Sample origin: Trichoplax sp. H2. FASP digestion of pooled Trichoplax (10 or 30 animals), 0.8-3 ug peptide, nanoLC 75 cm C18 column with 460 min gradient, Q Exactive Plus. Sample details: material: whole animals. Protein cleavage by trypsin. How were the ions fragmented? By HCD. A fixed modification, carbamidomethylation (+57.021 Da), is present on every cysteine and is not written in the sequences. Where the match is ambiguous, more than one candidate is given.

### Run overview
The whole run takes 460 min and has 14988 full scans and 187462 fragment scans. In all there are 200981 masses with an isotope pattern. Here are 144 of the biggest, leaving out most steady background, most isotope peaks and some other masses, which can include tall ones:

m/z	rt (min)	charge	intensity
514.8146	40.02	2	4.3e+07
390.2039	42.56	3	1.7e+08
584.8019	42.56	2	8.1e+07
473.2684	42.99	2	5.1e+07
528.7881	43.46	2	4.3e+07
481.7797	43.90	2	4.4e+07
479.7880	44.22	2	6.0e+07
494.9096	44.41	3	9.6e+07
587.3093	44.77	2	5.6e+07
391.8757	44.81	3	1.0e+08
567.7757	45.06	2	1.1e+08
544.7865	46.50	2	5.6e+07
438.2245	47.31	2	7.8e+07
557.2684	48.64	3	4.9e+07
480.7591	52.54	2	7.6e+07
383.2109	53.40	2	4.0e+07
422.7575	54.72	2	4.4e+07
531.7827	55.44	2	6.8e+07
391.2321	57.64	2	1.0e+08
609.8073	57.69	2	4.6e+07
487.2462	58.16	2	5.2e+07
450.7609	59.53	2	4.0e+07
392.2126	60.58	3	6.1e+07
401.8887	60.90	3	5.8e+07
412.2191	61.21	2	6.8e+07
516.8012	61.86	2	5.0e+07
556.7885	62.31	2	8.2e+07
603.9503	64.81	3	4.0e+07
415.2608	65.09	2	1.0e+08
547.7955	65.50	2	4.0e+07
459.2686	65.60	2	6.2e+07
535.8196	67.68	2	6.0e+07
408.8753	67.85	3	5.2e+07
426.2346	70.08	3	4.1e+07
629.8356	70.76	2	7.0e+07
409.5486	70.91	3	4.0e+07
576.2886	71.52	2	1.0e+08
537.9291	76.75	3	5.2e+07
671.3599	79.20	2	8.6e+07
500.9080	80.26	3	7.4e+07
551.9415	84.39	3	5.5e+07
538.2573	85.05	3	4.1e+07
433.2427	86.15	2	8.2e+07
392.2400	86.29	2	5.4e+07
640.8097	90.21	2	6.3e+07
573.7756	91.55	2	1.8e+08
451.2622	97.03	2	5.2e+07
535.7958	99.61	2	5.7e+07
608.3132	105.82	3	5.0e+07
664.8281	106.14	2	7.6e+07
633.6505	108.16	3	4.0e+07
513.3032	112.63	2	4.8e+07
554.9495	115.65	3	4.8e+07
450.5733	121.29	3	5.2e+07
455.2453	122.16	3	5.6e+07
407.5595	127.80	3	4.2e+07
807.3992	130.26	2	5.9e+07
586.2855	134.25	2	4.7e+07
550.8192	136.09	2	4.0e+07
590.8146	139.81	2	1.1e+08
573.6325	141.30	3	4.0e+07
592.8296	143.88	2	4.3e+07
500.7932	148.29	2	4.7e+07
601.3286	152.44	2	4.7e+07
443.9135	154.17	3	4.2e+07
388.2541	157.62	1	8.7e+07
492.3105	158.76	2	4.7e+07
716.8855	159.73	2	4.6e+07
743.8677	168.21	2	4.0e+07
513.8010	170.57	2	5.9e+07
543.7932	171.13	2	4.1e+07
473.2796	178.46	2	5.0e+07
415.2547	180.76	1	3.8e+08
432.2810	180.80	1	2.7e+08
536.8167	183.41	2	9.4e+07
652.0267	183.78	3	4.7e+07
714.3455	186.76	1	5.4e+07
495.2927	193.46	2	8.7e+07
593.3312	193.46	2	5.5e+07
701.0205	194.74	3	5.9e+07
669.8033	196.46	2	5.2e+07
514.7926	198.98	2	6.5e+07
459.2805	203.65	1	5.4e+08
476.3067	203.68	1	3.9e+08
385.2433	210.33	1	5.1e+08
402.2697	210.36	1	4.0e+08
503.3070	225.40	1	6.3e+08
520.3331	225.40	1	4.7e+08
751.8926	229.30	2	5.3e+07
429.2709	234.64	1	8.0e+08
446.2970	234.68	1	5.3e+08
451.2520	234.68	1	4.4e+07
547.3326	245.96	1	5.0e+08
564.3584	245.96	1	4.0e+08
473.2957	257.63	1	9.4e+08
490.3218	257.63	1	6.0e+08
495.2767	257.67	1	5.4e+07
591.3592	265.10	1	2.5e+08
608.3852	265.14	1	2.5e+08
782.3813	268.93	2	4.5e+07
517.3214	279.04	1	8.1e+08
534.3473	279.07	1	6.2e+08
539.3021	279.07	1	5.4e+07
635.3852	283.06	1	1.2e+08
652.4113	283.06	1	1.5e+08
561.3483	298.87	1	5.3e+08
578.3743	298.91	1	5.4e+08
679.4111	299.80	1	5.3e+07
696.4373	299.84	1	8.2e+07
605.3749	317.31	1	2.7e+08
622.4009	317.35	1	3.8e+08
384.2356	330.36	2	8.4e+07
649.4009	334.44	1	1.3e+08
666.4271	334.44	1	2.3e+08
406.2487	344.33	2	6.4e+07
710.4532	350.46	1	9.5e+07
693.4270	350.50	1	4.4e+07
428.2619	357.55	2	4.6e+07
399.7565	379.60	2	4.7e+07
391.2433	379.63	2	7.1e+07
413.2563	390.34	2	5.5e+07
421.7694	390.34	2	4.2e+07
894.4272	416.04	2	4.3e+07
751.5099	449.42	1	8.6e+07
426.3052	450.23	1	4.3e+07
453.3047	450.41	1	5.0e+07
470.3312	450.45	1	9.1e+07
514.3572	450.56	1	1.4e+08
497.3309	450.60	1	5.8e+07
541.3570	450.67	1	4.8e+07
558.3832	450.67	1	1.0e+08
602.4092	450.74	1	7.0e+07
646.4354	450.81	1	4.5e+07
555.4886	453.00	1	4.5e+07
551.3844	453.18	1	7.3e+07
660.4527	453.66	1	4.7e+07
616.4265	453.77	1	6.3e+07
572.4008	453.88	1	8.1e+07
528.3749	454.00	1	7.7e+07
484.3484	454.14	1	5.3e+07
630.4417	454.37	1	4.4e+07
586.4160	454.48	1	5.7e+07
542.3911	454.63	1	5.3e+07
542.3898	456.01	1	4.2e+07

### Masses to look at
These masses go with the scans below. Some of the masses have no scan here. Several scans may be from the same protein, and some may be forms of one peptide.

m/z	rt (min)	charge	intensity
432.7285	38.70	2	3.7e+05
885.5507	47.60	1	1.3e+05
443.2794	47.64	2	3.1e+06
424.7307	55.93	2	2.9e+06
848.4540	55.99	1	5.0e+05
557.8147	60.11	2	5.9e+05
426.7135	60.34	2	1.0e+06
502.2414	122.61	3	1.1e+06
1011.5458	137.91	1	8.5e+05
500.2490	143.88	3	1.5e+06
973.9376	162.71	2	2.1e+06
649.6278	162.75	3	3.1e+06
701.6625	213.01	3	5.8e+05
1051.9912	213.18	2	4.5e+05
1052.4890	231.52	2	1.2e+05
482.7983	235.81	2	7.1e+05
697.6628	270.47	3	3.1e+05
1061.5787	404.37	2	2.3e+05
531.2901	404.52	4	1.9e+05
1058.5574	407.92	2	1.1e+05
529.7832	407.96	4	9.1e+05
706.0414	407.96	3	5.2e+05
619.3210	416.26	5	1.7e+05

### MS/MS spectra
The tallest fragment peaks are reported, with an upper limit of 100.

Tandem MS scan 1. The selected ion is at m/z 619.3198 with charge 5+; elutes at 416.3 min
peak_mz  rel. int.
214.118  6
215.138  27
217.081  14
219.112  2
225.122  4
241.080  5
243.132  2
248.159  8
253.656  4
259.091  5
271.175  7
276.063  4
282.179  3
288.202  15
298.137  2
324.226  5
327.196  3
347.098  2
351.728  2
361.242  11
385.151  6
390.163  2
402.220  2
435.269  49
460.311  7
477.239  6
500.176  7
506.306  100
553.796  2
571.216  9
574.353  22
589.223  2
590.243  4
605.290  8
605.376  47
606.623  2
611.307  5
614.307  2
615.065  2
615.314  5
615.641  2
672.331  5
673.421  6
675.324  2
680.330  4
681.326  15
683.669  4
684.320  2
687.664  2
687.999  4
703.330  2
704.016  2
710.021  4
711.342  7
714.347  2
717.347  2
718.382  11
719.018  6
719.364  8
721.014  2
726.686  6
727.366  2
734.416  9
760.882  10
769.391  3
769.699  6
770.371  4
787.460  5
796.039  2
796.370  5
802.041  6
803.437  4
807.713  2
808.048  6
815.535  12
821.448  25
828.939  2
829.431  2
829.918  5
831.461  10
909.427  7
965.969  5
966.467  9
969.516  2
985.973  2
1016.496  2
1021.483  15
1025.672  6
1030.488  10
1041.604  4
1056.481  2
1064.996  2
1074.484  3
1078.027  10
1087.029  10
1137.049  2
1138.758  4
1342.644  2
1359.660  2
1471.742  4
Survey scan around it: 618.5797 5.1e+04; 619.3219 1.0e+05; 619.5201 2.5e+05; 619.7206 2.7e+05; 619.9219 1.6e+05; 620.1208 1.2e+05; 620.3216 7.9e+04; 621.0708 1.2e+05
Assignment: EICDAIFKDLHKPYEEALVSEVAFLR
Confidence in the match: 0.90
Explained peaks:
215.138,a2+
217.081,SE internal
219.112,AF internal
225.122,b2-H2O+
241.080,EE-H2O internal
243.132,b2+
253.656,y4++
259.091,EE internal
271.175,y2-NH3+
276.063,CD internal
288.202,y2+
347.098,CDA internal
385.151,b3-H2O+
390.163,PYE internal
402.220,y7-H2O++
435.269,y3+
500.176,b4-H2O+
506.306,y4+
571.216,b5-H2O+
589.223,b5+
590.243,PYEEA internal
605.376,y5+
703.330,PYEEAL internal
734.416,y6+
803.437,y7-H2O+
821.448,y7+
985.973,b16-H2O++
1021.483,b17-H2O++
1030.488,b17++
1074.484,b9-H2O+
1078.027,b18-H2O++
1087.029,b18++
1342.644,b11+

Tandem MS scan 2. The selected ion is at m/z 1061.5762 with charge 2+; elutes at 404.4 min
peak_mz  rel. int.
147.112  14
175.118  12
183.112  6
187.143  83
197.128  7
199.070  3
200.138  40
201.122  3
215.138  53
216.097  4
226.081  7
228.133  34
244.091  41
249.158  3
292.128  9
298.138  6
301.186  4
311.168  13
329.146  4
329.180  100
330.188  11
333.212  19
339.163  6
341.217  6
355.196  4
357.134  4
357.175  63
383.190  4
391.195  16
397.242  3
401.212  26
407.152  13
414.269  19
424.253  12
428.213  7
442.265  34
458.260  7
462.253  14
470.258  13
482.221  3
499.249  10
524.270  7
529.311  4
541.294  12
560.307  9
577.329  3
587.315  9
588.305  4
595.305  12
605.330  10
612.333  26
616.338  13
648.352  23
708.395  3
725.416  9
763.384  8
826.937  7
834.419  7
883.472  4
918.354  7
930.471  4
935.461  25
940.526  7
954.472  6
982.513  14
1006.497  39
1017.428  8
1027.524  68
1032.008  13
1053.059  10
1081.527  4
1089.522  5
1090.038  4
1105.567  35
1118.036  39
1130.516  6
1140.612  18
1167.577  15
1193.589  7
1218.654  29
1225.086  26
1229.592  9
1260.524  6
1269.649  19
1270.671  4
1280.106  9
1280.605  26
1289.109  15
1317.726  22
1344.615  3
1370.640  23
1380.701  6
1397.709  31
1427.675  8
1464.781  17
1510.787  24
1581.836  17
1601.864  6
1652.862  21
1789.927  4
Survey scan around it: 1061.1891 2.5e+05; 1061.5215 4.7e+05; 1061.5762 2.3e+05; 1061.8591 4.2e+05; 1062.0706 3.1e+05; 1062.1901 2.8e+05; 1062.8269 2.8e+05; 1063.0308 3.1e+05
Assignment: NELIAAIQELPQWSKPER
Confidence in the match: 0.90
Explained peaks:
175.118,y1+
216.097,a2+
226.081,b2-H2O+
244.091,b2+
329.180,a3+
339.163,b3-H2O+
355.196,KPE internal
357.175,b3+
401.212,y3+
442.265,a4+
470.258,b4+
524.270,b5-NH3+
529.311,y4+
541.294,b5+
595.305,b6-NH3+
612.333,b6+
616.338,y5+
708.395,b7-NH3+
725.416,b7+
826.937,y14++
883.472,y15++
930.471,y7+
982.513,b9+
1027.524,y8+
1053.059,p-NH3++
1140.612,y9+
1269.649,y10+
1397.709,y11+
1510.787,y12+
1581.836,y13+
1652.862,y14+

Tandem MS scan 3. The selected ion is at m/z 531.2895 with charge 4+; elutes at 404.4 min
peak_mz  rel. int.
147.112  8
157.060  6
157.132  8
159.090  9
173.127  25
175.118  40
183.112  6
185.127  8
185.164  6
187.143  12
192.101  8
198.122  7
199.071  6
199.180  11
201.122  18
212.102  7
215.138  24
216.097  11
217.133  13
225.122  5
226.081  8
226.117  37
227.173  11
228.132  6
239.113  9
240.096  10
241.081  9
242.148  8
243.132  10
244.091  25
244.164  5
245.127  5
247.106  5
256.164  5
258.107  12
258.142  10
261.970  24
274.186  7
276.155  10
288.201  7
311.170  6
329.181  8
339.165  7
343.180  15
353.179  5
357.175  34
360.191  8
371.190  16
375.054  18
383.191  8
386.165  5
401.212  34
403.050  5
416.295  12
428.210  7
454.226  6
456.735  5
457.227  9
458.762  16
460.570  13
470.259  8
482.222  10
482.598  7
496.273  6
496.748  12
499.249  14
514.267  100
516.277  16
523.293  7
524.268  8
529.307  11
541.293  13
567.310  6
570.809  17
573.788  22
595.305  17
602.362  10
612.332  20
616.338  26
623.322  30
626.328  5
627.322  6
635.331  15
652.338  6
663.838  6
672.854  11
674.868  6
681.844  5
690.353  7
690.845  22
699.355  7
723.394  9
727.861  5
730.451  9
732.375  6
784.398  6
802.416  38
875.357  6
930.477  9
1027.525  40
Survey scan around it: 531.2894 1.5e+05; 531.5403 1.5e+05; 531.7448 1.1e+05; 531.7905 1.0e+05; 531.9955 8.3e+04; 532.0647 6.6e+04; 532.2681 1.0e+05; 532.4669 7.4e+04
The same neutral mass as scan 2, at another charge and at about the same time. Shared peaks include scan 2's b5+, b6+, y1+, y3+, y4+, y5+, y7+ and y8+.
Assignment: NELIAAIQELPQWSKPER
Confidence in the match: 0.99
Explained peaks:
157.132,IA-CO internal
159.090,immonium W
175.118,y1+
185.127,IA internal
198.122,PQ-CO internal
199.180,LI-CO internal
215.138,EL-CO internal
216.097,a2+
225.122,EL-H2O internal
226.081,b2-H2O+
226.117,PQ internal
227.173,LI internal
240.096,QE-H2O internal
242.148,IQ internal
243.132,EL internal
244.091,b2+
256.164,IAA internal
258.107,QE internal
329.181,a3+
339.165,b3-H2O+
343.180,y8+++
353.179,IQE-H2O internal
357.175,b3+
371.190,IQE internal
401.212,y3+
456.735,y7-H2O++
457.227,y7-NH3++
470.259,b4+
514.267,y8++
524.268,b5-NH3+
529.307,y4+
541.293,b5+
570.809,y9++
595.305,b6-NH3+
612.332,b6+
616.338,y5+
626.328,y10-H2O++
627.322,PQWSK internal
635.331,y10++
690.353,y11-H2O++
690.845,y11-NH3++
699.355,y11++
784.398,y6-H2O+
802.416,y6+
930.477,y7+
1027.525,y8+

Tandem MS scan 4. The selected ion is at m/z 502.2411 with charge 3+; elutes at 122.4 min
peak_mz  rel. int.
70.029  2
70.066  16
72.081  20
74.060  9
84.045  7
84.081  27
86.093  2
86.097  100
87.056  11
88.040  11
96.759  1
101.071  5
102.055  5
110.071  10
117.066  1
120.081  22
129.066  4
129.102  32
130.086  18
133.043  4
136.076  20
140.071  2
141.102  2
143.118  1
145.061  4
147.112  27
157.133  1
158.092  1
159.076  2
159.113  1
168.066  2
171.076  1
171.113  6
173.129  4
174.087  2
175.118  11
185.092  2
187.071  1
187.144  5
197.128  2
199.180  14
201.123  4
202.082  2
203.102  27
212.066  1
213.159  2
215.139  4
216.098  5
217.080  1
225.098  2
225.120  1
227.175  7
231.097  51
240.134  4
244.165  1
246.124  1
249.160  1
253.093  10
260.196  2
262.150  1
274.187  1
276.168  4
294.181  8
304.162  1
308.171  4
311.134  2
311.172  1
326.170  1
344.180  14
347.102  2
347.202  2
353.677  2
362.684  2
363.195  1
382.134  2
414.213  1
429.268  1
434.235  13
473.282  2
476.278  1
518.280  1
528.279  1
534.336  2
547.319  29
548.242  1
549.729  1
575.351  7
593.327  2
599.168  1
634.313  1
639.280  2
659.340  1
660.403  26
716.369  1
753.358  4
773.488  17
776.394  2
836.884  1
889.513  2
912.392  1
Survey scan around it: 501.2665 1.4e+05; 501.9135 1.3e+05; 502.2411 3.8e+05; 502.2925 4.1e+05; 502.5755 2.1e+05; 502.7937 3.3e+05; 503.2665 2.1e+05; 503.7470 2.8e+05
Assignment: DHEKEICDAIFK
Confidence in the match: 0.90
Explained peaks:
74.060,y1++
84.045,immonium E-H2O
84.081,immonium K-NH3
86.097,immonium L/I
88.040,a1+
102.055,immonium E
110.071,immonium H
120.081,immonium F
129.102,y1-H2O+
130.086,y1-NH3+
133.043,immonium C(cam)
147.112,y1+
225.098,a2+
253.093,b2+
294.181,y2+
311.134,b5-H2O++
347.102,CDA internal
382.134,b3+
549.729,b9++
593.327,y5+
639.280,b5+
753.358,y6+
912.392,b7+
Likely co-fragmented peptide: TEIIISATR [z=2] - y1+ 175.118, b2+ 231.097, y2+ 276.168, b3+ 344.180, y3+ 347.202, y4+ 434.235, y5+ 547.319, y6+ 660.403, y7+ 773.488

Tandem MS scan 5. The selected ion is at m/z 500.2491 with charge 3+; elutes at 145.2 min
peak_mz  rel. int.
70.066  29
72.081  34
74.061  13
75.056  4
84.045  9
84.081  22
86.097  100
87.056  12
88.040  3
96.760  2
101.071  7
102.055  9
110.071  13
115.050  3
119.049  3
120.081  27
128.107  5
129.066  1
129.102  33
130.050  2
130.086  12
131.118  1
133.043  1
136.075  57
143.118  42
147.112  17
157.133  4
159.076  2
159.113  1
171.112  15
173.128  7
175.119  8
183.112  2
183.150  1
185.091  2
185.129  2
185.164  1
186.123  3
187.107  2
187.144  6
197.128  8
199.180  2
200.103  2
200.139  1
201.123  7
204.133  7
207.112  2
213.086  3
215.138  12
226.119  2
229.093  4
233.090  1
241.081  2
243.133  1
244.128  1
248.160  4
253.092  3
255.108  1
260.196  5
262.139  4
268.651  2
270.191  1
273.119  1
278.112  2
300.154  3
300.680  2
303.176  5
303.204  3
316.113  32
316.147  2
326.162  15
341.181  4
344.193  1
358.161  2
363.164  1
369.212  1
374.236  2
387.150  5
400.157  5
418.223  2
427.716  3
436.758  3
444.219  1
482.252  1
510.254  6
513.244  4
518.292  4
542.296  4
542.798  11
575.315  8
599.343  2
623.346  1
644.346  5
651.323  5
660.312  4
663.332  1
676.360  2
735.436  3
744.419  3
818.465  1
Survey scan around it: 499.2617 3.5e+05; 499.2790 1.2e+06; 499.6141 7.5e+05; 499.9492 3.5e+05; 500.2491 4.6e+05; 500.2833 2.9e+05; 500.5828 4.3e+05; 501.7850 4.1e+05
Assignment: FDHIFYTGGSAVGK
Confidence in the match: 0.99
Explained peaks:
72.081,immonium V
74.061,y1++
84.081,immonium K-NH3
86.097,immonium L/I
87.056,GG-CO internal
88.040,immonium D
110.071,immonium H
115.050,GG internal
120.081,immonium F
129.102,y1-H2O+
130.086,y1-NH3+
136.075,immonium Y
143.118,AV-CO internal
147.112,y1+
159.076,TG internal
171.112,AV internal
186.123,y2-H2O+
187.107,y2-NH3+
204.133,y2+
253.092,DH internal
273.119,GGSA internal
303.204,y3+
374.236,y4+
400.157,b3+
513.244,b4+
518.292,y6+
575.315,y7+
660.312,b5+
676.360,y8+

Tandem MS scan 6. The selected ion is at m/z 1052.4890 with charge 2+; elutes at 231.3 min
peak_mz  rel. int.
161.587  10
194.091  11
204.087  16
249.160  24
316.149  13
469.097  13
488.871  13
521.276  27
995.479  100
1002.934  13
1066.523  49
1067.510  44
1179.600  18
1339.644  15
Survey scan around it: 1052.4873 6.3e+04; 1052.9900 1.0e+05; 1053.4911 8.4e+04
Assignment: YIN[+0.9840]SGQTCIAPDYVLCTK
Confidence in the match: 0.70
Close rivals: YINSGQ[+0.9840]TCIAPDYVLCTK [0.15]
Explained peaks, assuming the first:
249.160,a2+
316.149,IN[+0.9840]S internal
521.276,y4+
995.479,y8+
1066.523,y9+
1179.600,y10+
1339.644,y11+

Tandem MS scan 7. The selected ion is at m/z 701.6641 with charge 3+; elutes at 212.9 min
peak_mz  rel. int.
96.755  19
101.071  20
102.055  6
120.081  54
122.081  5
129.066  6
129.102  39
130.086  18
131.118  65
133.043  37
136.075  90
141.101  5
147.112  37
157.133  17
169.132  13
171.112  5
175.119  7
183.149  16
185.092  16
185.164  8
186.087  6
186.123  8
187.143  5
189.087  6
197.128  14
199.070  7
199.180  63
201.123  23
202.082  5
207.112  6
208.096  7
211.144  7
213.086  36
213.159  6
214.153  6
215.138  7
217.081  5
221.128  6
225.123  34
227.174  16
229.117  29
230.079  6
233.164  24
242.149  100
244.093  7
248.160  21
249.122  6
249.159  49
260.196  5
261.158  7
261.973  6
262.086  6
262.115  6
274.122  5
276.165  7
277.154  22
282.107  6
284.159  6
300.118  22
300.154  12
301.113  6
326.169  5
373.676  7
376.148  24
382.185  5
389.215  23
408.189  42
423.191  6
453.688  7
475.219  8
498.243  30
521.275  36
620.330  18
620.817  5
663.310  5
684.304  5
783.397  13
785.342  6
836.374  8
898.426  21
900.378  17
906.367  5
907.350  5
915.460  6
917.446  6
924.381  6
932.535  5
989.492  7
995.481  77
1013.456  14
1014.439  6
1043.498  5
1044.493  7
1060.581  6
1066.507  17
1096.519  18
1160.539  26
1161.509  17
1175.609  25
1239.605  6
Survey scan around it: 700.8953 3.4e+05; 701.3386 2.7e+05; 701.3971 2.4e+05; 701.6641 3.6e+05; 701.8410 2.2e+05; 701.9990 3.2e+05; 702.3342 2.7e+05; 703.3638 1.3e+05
Assignment: YINSGQTCIAPDYVLCTK
Confidence in the match: 0.90
Explained peaks:
101.071,immonium Q
129.102,y1-H2O+
130.086,y1-NH3+
133.043,immonium C(cam)
136.075,immonium Y
147.112,y1+
248.160,y2+
249.159,a2+
277.154,b2+
376.148,PDY internal
408.189,y3+
475.219,PDYV internal
498.243,y8++
521.275,y4+
620.330,y5+
663.310,b6+
783.397,y6+
898.426,y7+
906.367,b8-H2O+
907.350,b8-NH3+
924.381,b8+
995.481,y8+
1066.507,y9+
Likely co-fragmented peptide: LQFLDTGGFM[+15.9949]EK [z=2] - b2+ 242.149, b3+ 389.215, y3+ 423.191, y7+ 785.342, y8+ 900.378, y9+ 1013.456

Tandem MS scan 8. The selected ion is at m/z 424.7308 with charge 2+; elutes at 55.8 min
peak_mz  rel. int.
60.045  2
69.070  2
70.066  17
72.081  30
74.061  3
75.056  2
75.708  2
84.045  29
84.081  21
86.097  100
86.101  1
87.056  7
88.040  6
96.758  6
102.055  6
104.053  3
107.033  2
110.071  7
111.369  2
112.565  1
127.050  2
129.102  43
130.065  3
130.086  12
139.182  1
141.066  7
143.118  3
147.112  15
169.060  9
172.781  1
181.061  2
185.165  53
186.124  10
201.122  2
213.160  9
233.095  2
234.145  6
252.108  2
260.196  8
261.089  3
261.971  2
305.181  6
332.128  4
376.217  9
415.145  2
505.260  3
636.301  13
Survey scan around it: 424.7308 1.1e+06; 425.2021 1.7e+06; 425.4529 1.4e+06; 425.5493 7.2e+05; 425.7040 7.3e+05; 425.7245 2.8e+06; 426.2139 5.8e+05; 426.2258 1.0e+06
Assignment: IVMEAASK
Confidence in the match: 0.99
Explained peaks:
60.045,immonium S
72.081,immonium V
84.045,immonium E-H2O
84.081,immonium K-NH3
86.097,immonium L/I
102.055,immonium E
104.053,immonium M
129.102,y1-H2O+
130.086,y1-NH3+
147.112,y1+
185.165,a2+
213.160,b2+
233.095,ME-CO internal
234.145,y2+
261.089,ME internal
305.181,y3+
332.128,MEA internal
376.217,y4+
505.260,y5+
636.301,y6+

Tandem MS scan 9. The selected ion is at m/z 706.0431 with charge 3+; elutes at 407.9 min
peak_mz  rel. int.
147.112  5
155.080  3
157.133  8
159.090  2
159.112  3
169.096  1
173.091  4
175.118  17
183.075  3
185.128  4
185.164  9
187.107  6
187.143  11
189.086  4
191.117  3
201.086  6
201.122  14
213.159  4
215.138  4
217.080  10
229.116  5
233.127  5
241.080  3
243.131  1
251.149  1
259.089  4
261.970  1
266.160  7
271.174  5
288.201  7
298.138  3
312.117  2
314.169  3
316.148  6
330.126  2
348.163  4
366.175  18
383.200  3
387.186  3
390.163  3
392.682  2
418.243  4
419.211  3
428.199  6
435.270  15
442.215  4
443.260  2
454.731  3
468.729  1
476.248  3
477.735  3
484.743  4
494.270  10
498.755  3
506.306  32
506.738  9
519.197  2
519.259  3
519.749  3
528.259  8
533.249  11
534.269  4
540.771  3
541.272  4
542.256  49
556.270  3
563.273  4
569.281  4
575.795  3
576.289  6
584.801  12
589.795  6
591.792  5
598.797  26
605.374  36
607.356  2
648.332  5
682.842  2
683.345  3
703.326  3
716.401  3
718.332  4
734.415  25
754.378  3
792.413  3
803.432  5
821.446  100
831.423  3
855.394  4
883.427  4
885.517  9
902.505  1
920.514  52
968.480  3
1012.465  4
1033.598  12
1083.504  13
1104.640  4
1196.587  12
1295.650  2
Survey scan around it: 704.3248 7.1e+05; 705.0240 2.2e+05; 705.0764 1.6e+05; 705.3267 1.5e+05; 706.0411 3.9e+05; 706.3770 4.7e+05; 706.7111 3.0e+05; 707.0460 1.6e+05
Relative to scan 1, this peptide measures about 976.46 Da lighter. Recurring here: scan 1's y2+, y3+, y4+, y5+, y6+ and y7+. Shifted by that mass, divided by the ion's charge: scan 1's b17++ to 542.256 (b9++ here), b18++ to 598.797 (b10++ here).
Assignment: DLHKPYEEALVSEVAFLR
Confidence in the match: 0.99
Explained peaks:
157.133,AL-CO internal
159.112,VS-CO internal
169.096,VS-H2O internal
173.091,EA-CO internal
175.118,y1+
183.075,EA-H2O internal
185.128,AL internal
185.164,LV-CO internal
187.107,VS internal
189.086,SE-CO internal
201.086,EA internal
201.122,a2+
213.159,LV internal
217.080,SE internal
229.116,b2+
241.080,EE-H2O internal
251.149,LH internal
259.089,EE internal
266.160,HK internal
271.174,y2-NH3+
288.201,y2+
298.138,VSE-H2O internal
312.117,EEA-H2O internal
314.169,EAL internal
316.148,VSE internal
330.126,EEA internal
348.163,b3-H2O+
366.175,b3+
387.186,SEVA internal
390.163,PYE internal
418.243,y3-NH3+
435.270,y3+
442.215,b7++
494.270,b4+
506.306,y4+
506.738,b8++
533.249,b9-H2O++
542.256,b9++
589.795,b10-H2O++
598.797,b10++
605.374,y5+
648.332,b11++
682.842,b12-H2O++
683.345,b12-H2O++ isotope
703.326,PYEEAL internal
716.401,y6-H2O+
734.415,y6+
754.378,b6+
803.432,y7-H2O+
821.446,y7+
883.427,b7+
902.505,y8-H2O+
920.514,y8+
1012.465,b8+
1033.598,y9+
1083.504,b9+
1104.640,y10+
1196.587,b10+
1295.650,b11+

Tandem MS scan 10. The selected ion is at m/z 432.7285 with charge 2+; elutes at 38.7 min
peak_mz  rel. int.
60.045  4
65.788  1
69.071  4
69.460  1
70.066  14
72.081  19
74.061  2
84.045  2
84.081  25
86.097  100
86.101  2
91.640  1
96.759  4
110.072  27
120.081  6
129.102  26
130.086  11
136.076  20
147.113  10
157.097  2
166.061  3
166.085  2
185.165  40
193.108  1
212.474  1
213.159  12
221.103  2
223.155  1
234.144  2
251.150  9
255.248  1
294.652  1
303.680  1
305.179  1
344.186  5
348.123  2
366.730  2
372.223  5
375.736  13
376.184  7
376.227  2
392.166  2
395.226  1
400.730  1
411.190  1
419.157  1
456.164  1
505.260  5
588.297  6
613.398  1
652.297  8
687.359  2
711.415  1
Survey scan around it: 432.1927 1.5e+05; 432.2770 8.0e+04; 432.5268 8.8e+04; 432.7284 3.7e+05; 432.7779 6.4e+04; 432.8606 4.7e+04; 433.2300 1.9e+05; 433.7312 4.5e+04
Against scan 8, the neutral mass is about 16.00 Da heavier. Recurring here: that scan's b2+, y1+, y2+, y3+ and y5+. Moved by the same mass: scan 8's y6+ to 652.297.
Assignment: IVM[+15.9949]EAASK
Confidence in the match: 0.99
Explained peaks:
60.045,immonium S
72.081,immonium V
84.045,immonium E-H2O
84.081,immonium K-NH3
86.097,immonium L/I
129.102,y1-H2O+
130.086,y1-NH3+
147.113,y1+
185.165,a2+
213.159,b2+
234.144,y2+
305.179,y3+
344.186,y7-CH4SO++
348.123,M[+15.9949]EA internal
376.184,y7++
400.730,p-CH4SO++
419.157,M[+15.9949]EAA internal
505.260,y5+
588.297,y6-CH4SO+
652.297,y6+

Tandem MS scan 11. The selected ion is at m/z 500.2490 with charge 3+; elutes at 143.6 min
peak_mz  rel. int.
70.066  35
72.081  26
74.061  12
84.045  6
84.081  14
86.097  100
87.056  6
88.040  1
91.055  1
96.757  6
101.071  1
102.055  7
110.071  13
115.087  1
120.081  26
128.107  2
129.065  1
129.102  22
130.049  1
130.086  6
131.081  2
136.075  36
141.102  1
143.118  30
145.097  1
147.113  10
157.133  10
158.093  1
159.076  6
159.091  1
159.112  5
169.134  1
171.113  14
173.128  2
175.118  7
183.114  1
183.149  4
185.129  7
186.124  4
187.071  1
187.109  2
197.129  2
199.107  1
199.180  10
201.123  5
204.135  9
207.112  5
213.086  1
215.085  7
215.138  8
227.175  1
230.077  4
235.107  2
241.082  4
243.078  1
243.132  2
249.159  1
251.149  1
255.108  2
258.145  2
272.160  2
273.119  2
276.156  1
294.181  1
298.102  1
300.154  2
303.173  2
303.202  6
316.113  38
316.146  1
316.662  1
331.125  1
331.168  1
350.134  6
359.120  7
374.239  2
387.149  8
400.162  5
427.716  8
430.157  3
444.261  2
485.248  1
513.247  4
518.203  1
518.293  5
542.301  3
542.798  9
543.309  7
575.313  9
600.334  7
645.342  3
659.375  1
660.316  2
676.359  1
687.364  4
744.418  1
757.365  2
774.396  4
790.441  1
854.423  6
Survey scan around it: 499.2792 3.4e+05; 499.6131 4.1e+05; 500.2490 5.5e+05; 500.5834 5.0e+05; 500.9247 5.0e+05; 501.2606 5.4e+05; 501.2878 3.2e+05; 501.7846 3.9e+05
The same precursor as scan 5, but 2 min earlier. Recurring here: that scan's y1+, y1++, y2+, y3+, y4+, y6+, y7+ and y8+.
Assignment: FDHIFYTGGSAVGK
Confidence in the match: 0.99
Explained peaks:
72.081,immonium V
74.061,y1++
84.081,immonium K-NH3
86.097,immonium L/I
88.040,immonium D
110.071,immonium H
120.081,immonium F
129.102,y1-H2O+
130.086,y1-NH3+
131.081,TG-CO internal
136.075,immonium Y
143.118,AV-CO internal
147.113,y1+
159.076,TG internal
171.113,AV internal
186.124,y2-H2O+
187.109,y2-NH3+
204.135,y2+
235.107,a2+
251.149,HI internal
258.145,SAV internal
273.119,GGSA internal
303.202,y3+
374.239,y4+
400.162,b3+
485.248,a4+
513.247,b4+
518.293,y6+
575.313,y7+
660.316,b5+
676.359,y8+

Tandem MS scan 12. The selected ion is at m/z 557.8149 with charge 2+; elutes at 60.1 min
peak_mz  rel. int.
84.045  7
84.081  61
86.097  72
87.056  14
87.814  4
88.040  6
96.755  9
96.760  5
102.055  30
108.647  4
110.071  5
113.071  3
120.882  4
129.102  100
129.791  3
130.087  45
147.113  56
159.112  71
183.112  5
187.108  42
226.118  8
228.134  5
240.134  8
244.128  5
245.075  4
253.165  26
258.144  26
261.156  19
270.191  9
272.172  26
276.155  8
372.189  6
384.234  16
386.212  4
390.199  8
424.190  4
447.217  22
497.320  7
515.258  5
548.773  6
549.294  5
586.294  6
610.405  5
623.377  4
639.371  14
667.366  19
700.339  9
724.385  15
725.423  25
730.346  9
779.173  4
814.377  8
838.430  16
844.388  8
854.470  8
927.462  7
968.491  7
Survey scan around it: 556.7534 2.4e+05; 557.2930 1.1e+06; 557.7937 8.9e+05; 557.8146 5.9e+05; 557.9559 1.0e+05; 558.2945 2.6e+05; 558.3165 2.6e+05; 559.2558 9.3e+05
Assignment: RVAGLIDENK
Confidence in the match: 0.99
Explained peaks:
84.045,immonium E-H2O
84.081,immonium K-NH3
86.097,immonium L/I
87.056,immonium N
88.040,immonium D
102.055,immonium E
129.102,y1-H2O+
130.087,y1-NH3+
147.113,y1+
228.134,VAG internal
244.128,y2-NH3+
261.156,y2+
372.189,y3-H2O+
384.234,b4+
390.199,y3+
497.320,b5+
549.294,p-NH3++
610.405,b6+
725.423,b7+
854.470,b8+
Likely co-fragmented peptide: IRNPWGNEK [z=2] - b2+ 270.191, y2+ 276.155, y4+ 447.217, b5+ 667.366, b6+ 724.385, b7+ 838.430

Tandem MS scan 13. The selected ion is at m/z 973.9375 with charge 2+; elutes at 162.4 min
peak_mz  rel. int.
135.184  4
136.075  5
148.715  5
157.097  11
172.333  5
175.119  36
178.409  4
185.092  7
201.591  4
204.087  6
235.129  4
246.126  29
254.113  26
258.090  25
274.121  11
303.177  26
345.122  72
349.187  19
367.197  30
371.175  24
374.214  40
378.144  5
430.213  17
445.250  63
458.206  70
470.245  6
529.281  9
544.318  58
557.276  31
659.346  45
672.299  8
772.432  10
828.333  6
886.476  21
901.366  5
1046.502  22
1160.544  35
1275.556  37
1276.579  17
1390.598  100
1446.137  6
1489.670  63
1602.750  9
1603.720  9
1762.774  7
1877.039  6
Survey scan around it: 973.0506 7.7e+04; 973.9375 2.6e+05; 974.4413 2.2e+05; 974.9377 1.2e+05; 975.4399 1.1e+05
Assignment: SPCIVDDNCNIDVAAQR
Confidence in the match: 0.99
Explained peaks:
157.097,a2+
175.119,y1+
185.092,b2+
246.126,CI-CO internal
258.090,PC internal
274.121,CI internal
303.177,y2+
345.122,b3+
371.175,PCI internal
374.214,y3+
430.213,a4+
445.250,y4+
458.206,b4+
470.245,PCIV internal
529.281,a5+
544.318,y5+
557.276,b5+
659.346,y6+
672.299,b6+
772.432,y7+
886.476,y8+
901.366,b8+
1046.502,y9+
1160.544,y10+
1275.556,y11+
1390.598,y12+
1489.670,y13+
1602.750,y14+
1762.774,y15+

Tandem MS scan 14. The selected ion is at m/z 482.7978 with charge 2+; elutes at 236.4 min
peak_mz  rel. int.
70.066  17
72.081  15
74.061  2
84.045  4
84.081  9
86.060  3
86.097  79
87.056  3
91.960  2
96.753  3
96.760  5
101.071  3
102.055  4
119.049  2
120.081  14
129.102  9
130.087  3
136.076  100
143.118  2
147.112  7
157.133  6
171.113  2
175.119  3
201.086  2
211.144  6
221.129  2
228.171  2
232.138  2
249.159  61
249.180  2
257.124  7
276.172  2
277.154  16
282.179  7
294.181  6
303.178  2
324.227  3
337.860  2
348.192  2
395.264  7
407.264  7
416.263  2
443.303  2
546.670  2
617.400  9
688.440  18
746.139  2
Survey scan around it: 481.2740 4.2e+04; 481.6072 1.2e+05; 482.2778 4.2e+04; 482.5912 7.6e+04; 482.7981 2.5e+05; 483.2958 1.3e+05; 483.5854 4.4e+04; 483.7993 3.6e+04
Assignment: YLAPLLFK
Confidence in the match: 0.98
Explained peaks:
70.066,immonium P
84.081,immonium K-NH3
86.097,immonium L/I
120.081,immonium F
129.102,y1-H2O+
130.087,y1-NH3+
136.076,immonium Y
147.112,y1+
211.144,PL internal
249.159,a2+
276.172,y2-H2O+
277.154,b2+
282.179,LAP internal
294.181,y2+
324.227,PLL internal
348.192,b3+
395.264,LAPL internal
407.264,y3+
617.400,y5+
688.440,y6+

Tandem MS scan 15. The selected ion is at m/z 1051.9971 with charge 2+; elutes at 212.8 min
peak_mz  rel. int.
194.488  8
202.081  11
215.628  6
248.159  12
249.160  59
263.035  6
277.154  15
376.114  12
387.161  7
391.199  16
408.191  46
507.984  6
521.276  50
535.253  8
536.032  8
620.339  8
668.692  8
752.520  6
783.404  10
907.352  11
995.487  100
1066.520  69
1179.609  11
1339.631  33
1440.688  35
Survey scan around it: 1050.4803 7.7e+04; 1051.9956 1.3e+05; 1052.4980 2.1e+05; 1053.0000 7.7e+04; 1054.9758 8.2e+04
The same neutral mass as scan 7, in a different charge state and at about the same time. Shared peaks include scan 7's b2+, y2+, y3+, y4+, y5+, y6+, y8+ and y9+.
Assignment: YINSGQTCIAPDYVLCTK
Confidence in the match: 0.99
Explained peaks:
202.081,NS internal
248.159,y2+
249.160,a2+
277.154,b2+
387.161,NSGQ internal
391.199,b3+
408.191,y3+
521.276,y4+
535.253,b5+
620.339,y5+
783.404,y6+
907.352,b8-NH3+
995.487,y8+
1066.520,y9+
1179.609,y10+
1339.631,y11+
1440.688,y12+

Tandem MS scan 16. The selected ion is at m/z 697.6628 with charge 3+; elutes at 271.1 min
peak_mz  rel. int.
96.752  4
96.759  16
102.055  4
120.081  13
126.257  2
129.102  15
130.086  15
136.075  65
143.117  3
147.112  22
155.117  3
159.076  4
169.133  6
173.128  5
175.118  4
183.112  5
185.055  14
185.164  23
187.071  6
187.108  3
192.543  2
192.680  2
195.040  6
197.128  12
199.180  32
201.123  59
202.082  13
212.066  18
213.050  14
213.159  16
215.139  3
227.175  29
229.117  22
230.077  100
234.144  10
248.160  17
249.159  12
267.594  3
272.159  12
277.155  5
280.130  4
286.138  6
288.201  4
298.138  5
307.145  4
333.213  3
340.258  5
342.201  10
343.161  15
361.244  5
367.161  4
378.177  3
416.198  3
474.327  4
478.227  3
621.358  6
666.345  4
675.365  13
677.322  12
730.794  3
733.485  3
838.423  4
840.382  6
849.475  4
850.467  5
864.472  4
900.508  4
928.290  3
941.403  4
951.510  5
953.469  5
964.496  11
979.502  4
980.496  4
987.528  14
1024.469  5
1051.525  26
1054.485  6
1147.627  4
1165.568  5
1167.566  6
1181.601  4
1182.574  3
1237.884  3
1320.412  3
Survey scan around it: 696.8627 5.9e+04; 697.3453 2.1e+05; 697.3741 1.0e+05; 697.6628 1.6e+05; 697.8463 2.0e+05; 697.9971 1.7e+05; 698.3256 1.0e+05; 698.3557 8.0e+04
Assignment: YLDNDCYPVIYGGLDVSK
Confidence in the match: 0.90
Explained peaks:
129.102,y1-H2O+
130.086,y1-NH3+
136.075,immonium Y
147.112,y1+
234.144,y2+
249.159,a2+
272.159,y5-H2O++
277.155,b2+
333.213,y3+
675.365,y7+
838.423,y8+
951.510,y9+
1147.627,y11+
Likely co-fragmented peptide: DNLSDDIM[+15.9949]LLTK [z=2] - b2+ 230.077, y2+ 248.160, b3+ 343.161, y3+ 361.244, y4+ 474.327, y5+ 621.358, y7+ 849.475, y8+ 964.496, y9+ 1051.525

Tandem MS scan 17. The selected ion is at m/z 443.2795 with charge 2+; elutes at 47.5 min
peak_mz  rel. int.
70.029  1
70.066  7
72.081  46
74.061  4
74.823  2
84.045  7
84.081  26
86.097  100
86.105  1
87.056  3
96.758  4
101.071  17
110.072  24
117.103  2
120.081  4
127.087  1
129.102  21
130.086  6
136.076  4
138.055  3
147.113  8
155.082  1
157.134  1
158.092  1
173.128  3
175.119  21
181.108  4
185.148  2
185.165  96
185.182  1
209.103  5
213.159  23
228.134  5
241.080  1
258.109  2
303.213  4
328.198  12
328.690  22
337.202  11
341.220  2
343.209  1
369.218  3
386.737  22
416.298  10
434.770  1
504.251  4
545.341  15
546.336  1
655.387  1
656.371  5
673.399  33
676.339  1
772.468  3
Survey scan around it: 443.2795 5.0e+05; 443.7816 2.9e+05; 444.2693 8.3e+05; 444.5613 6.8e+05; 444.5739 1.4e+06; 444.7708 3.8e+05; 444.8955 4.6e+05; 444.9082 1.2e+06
Assignment: LVQELKR
Confidence in the match: 0.90
Explained peaks:
72.081,immonium V
84.045,immonium E-H2O
84.081,immonium K-NH3
86.097,immonium L/I
101.071,immonium Q
158.092,y1-NH3+
175.119,y1+
185.165,a2+
213.159,b2+
228.134,VQ internal
258.109,QE internal
303.213,y2+
328.198,y5-H2O++
328.690,y5-NH3++
337.202,y5++
341.220,b3+
386.737,y6++
416.298,y3+
434.770,p-NH3++
545.341,y4+
655.387,y5-H2O+
656.371,y5-NH3+
673.399,y5+
772.468,y6+

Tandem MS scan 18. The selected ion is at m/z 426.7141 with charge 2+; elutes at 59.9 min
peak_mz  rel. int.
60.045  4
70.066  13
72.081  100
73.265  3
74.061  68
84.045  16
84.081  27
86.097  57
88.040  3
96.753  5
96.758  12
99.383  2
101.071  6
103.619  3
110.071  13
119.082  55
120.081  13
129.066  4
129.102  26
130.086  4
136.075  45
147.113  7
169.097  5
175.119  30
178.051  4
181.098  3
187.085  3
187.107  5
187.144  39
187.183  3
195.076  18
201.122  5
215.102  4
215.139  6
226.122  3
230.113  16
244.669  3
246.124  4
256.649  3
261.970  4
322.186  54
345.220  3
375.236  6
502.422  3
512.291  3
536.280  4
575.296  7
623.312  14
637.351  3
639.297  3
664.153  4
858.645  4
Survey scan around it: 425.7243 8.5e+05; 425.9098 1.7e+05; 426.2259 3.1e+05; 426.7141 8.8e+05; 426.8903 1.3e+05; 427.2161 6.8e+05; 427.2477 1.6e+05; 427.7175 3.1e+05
Assignment: TQSVDFR
Confidence in the match: 0.80
Explained peaks:
60.045,immonium S
72.081,immonium V
74.061,a1+
84.045,immonium Q-NH3
88.040,immonium D
101.071,immonium Q
120.081,immonium F
175.119,y1+
230.113,b2+
322.186,y2+
536.280,y4+
623.312,y5+

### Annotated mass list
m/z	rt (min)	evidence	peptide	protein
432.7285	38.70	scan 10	IVM[+15.9949]EAASK	Aldehyde dehydrogenase (B3S5R6)
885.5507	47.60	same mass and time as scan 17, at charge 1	LVQELKR	Aldehyde dehydrogenase (B3S5R6)
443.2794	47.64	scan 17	LVQELKR	Aldehyde dehydrogenase (B3S5R6)
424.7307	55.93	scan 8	IVMEAASK	Aldehyde dehydrogenase (B3S5R6)
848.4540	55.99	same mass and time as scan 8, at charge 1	IVMEAASK	Aldehyde dehydrogenase (B3S5R6)
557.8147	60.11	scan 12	RVAGLIDENK	Aldehyde dehydrogenase (B3S5R6)
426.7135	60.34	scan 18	TQSVDFR (uncertain)	Aldehyde dehydrogenase (B3S5R6), if the peptide is right
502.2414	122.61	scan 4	DHEKEICDAIFK	Aldehyde dehydrogenase (B3S5R6)
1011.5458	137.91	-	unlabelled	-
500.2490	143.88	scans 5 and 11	FDHIFYTGGSAVGK	Aldehyde dehydrogenase (B3S5R6)
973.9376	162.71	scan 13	SPCIVDDNCNIDVAAQR	Aldehyde dehydrogenase (B3S5R6)
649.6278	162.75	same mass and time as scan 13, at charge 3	SPCIVDDNCNIDVAAQR	Aldehyde dehydrogenase (B3S5R6)
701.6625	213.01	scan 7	YINSGQTCIAPDYVLCTK	Aldehyde dehydrogenase (B3S5R6)
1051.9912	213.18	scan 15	YINSGQTCIAPDYVLCTK	Aldehyde dehydrogenase (B3S5R6)
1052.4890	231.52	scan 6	YIN[+0.9840]SGQTCIAPDYVLCTK (uncertain)	Aldehyde dehydrogenase (B3S5R6)
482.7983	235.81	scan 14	YLAPLLFK	Aldehyde dehydrogenase (B3S5R6)
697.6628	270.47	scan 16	YLDNDCYPVIYGGLDVSK	Aldehyde dehydrogenase (B3S5R6)
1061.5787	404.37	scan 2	NELIAAIQELPQWSKPER	Aldehyde dehydrogenase (B3S5R6)
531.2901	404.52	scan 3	NELIAAIQELPQWSKPER	Aldehyde dehydrogenase (B3S5R6)
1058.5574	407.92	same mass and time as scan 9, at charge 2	DLHKPYEEALVSEVAFLR	Aldehyde dehydrogenase (B3S5R6)
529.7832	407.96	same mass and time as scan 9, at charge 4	DLHKPYEEALVSEVAFLR	Aldehyde dehydrogenase (B3S5R6)
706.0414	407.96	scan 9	DLHKPYEEALVSEVAFLR	Aldehyde dehydrogenase (B3S5R6)
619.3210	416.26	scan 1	EICDAIFKDLHKPYEEALVSEVAFLR	Aldehyde dehydrogenase (B3S5R6)

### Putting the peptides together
- Scans 1, 2, 3, 4, 5, 6, 7, 8, 9, 10, 11, 12, 13, 14, 15, 16 and 17: 12 peptides of Aldehyde dehydrogenase (TRIADDRAFT_59449, B3S5R6, Trichoplax adhaerens). These scans cover residues 71-118, 189-206, 213-234, 247-263, 269-286, 292-298, 325-334 and 485-492 of its 531 residues. Scan 18 may belong here too.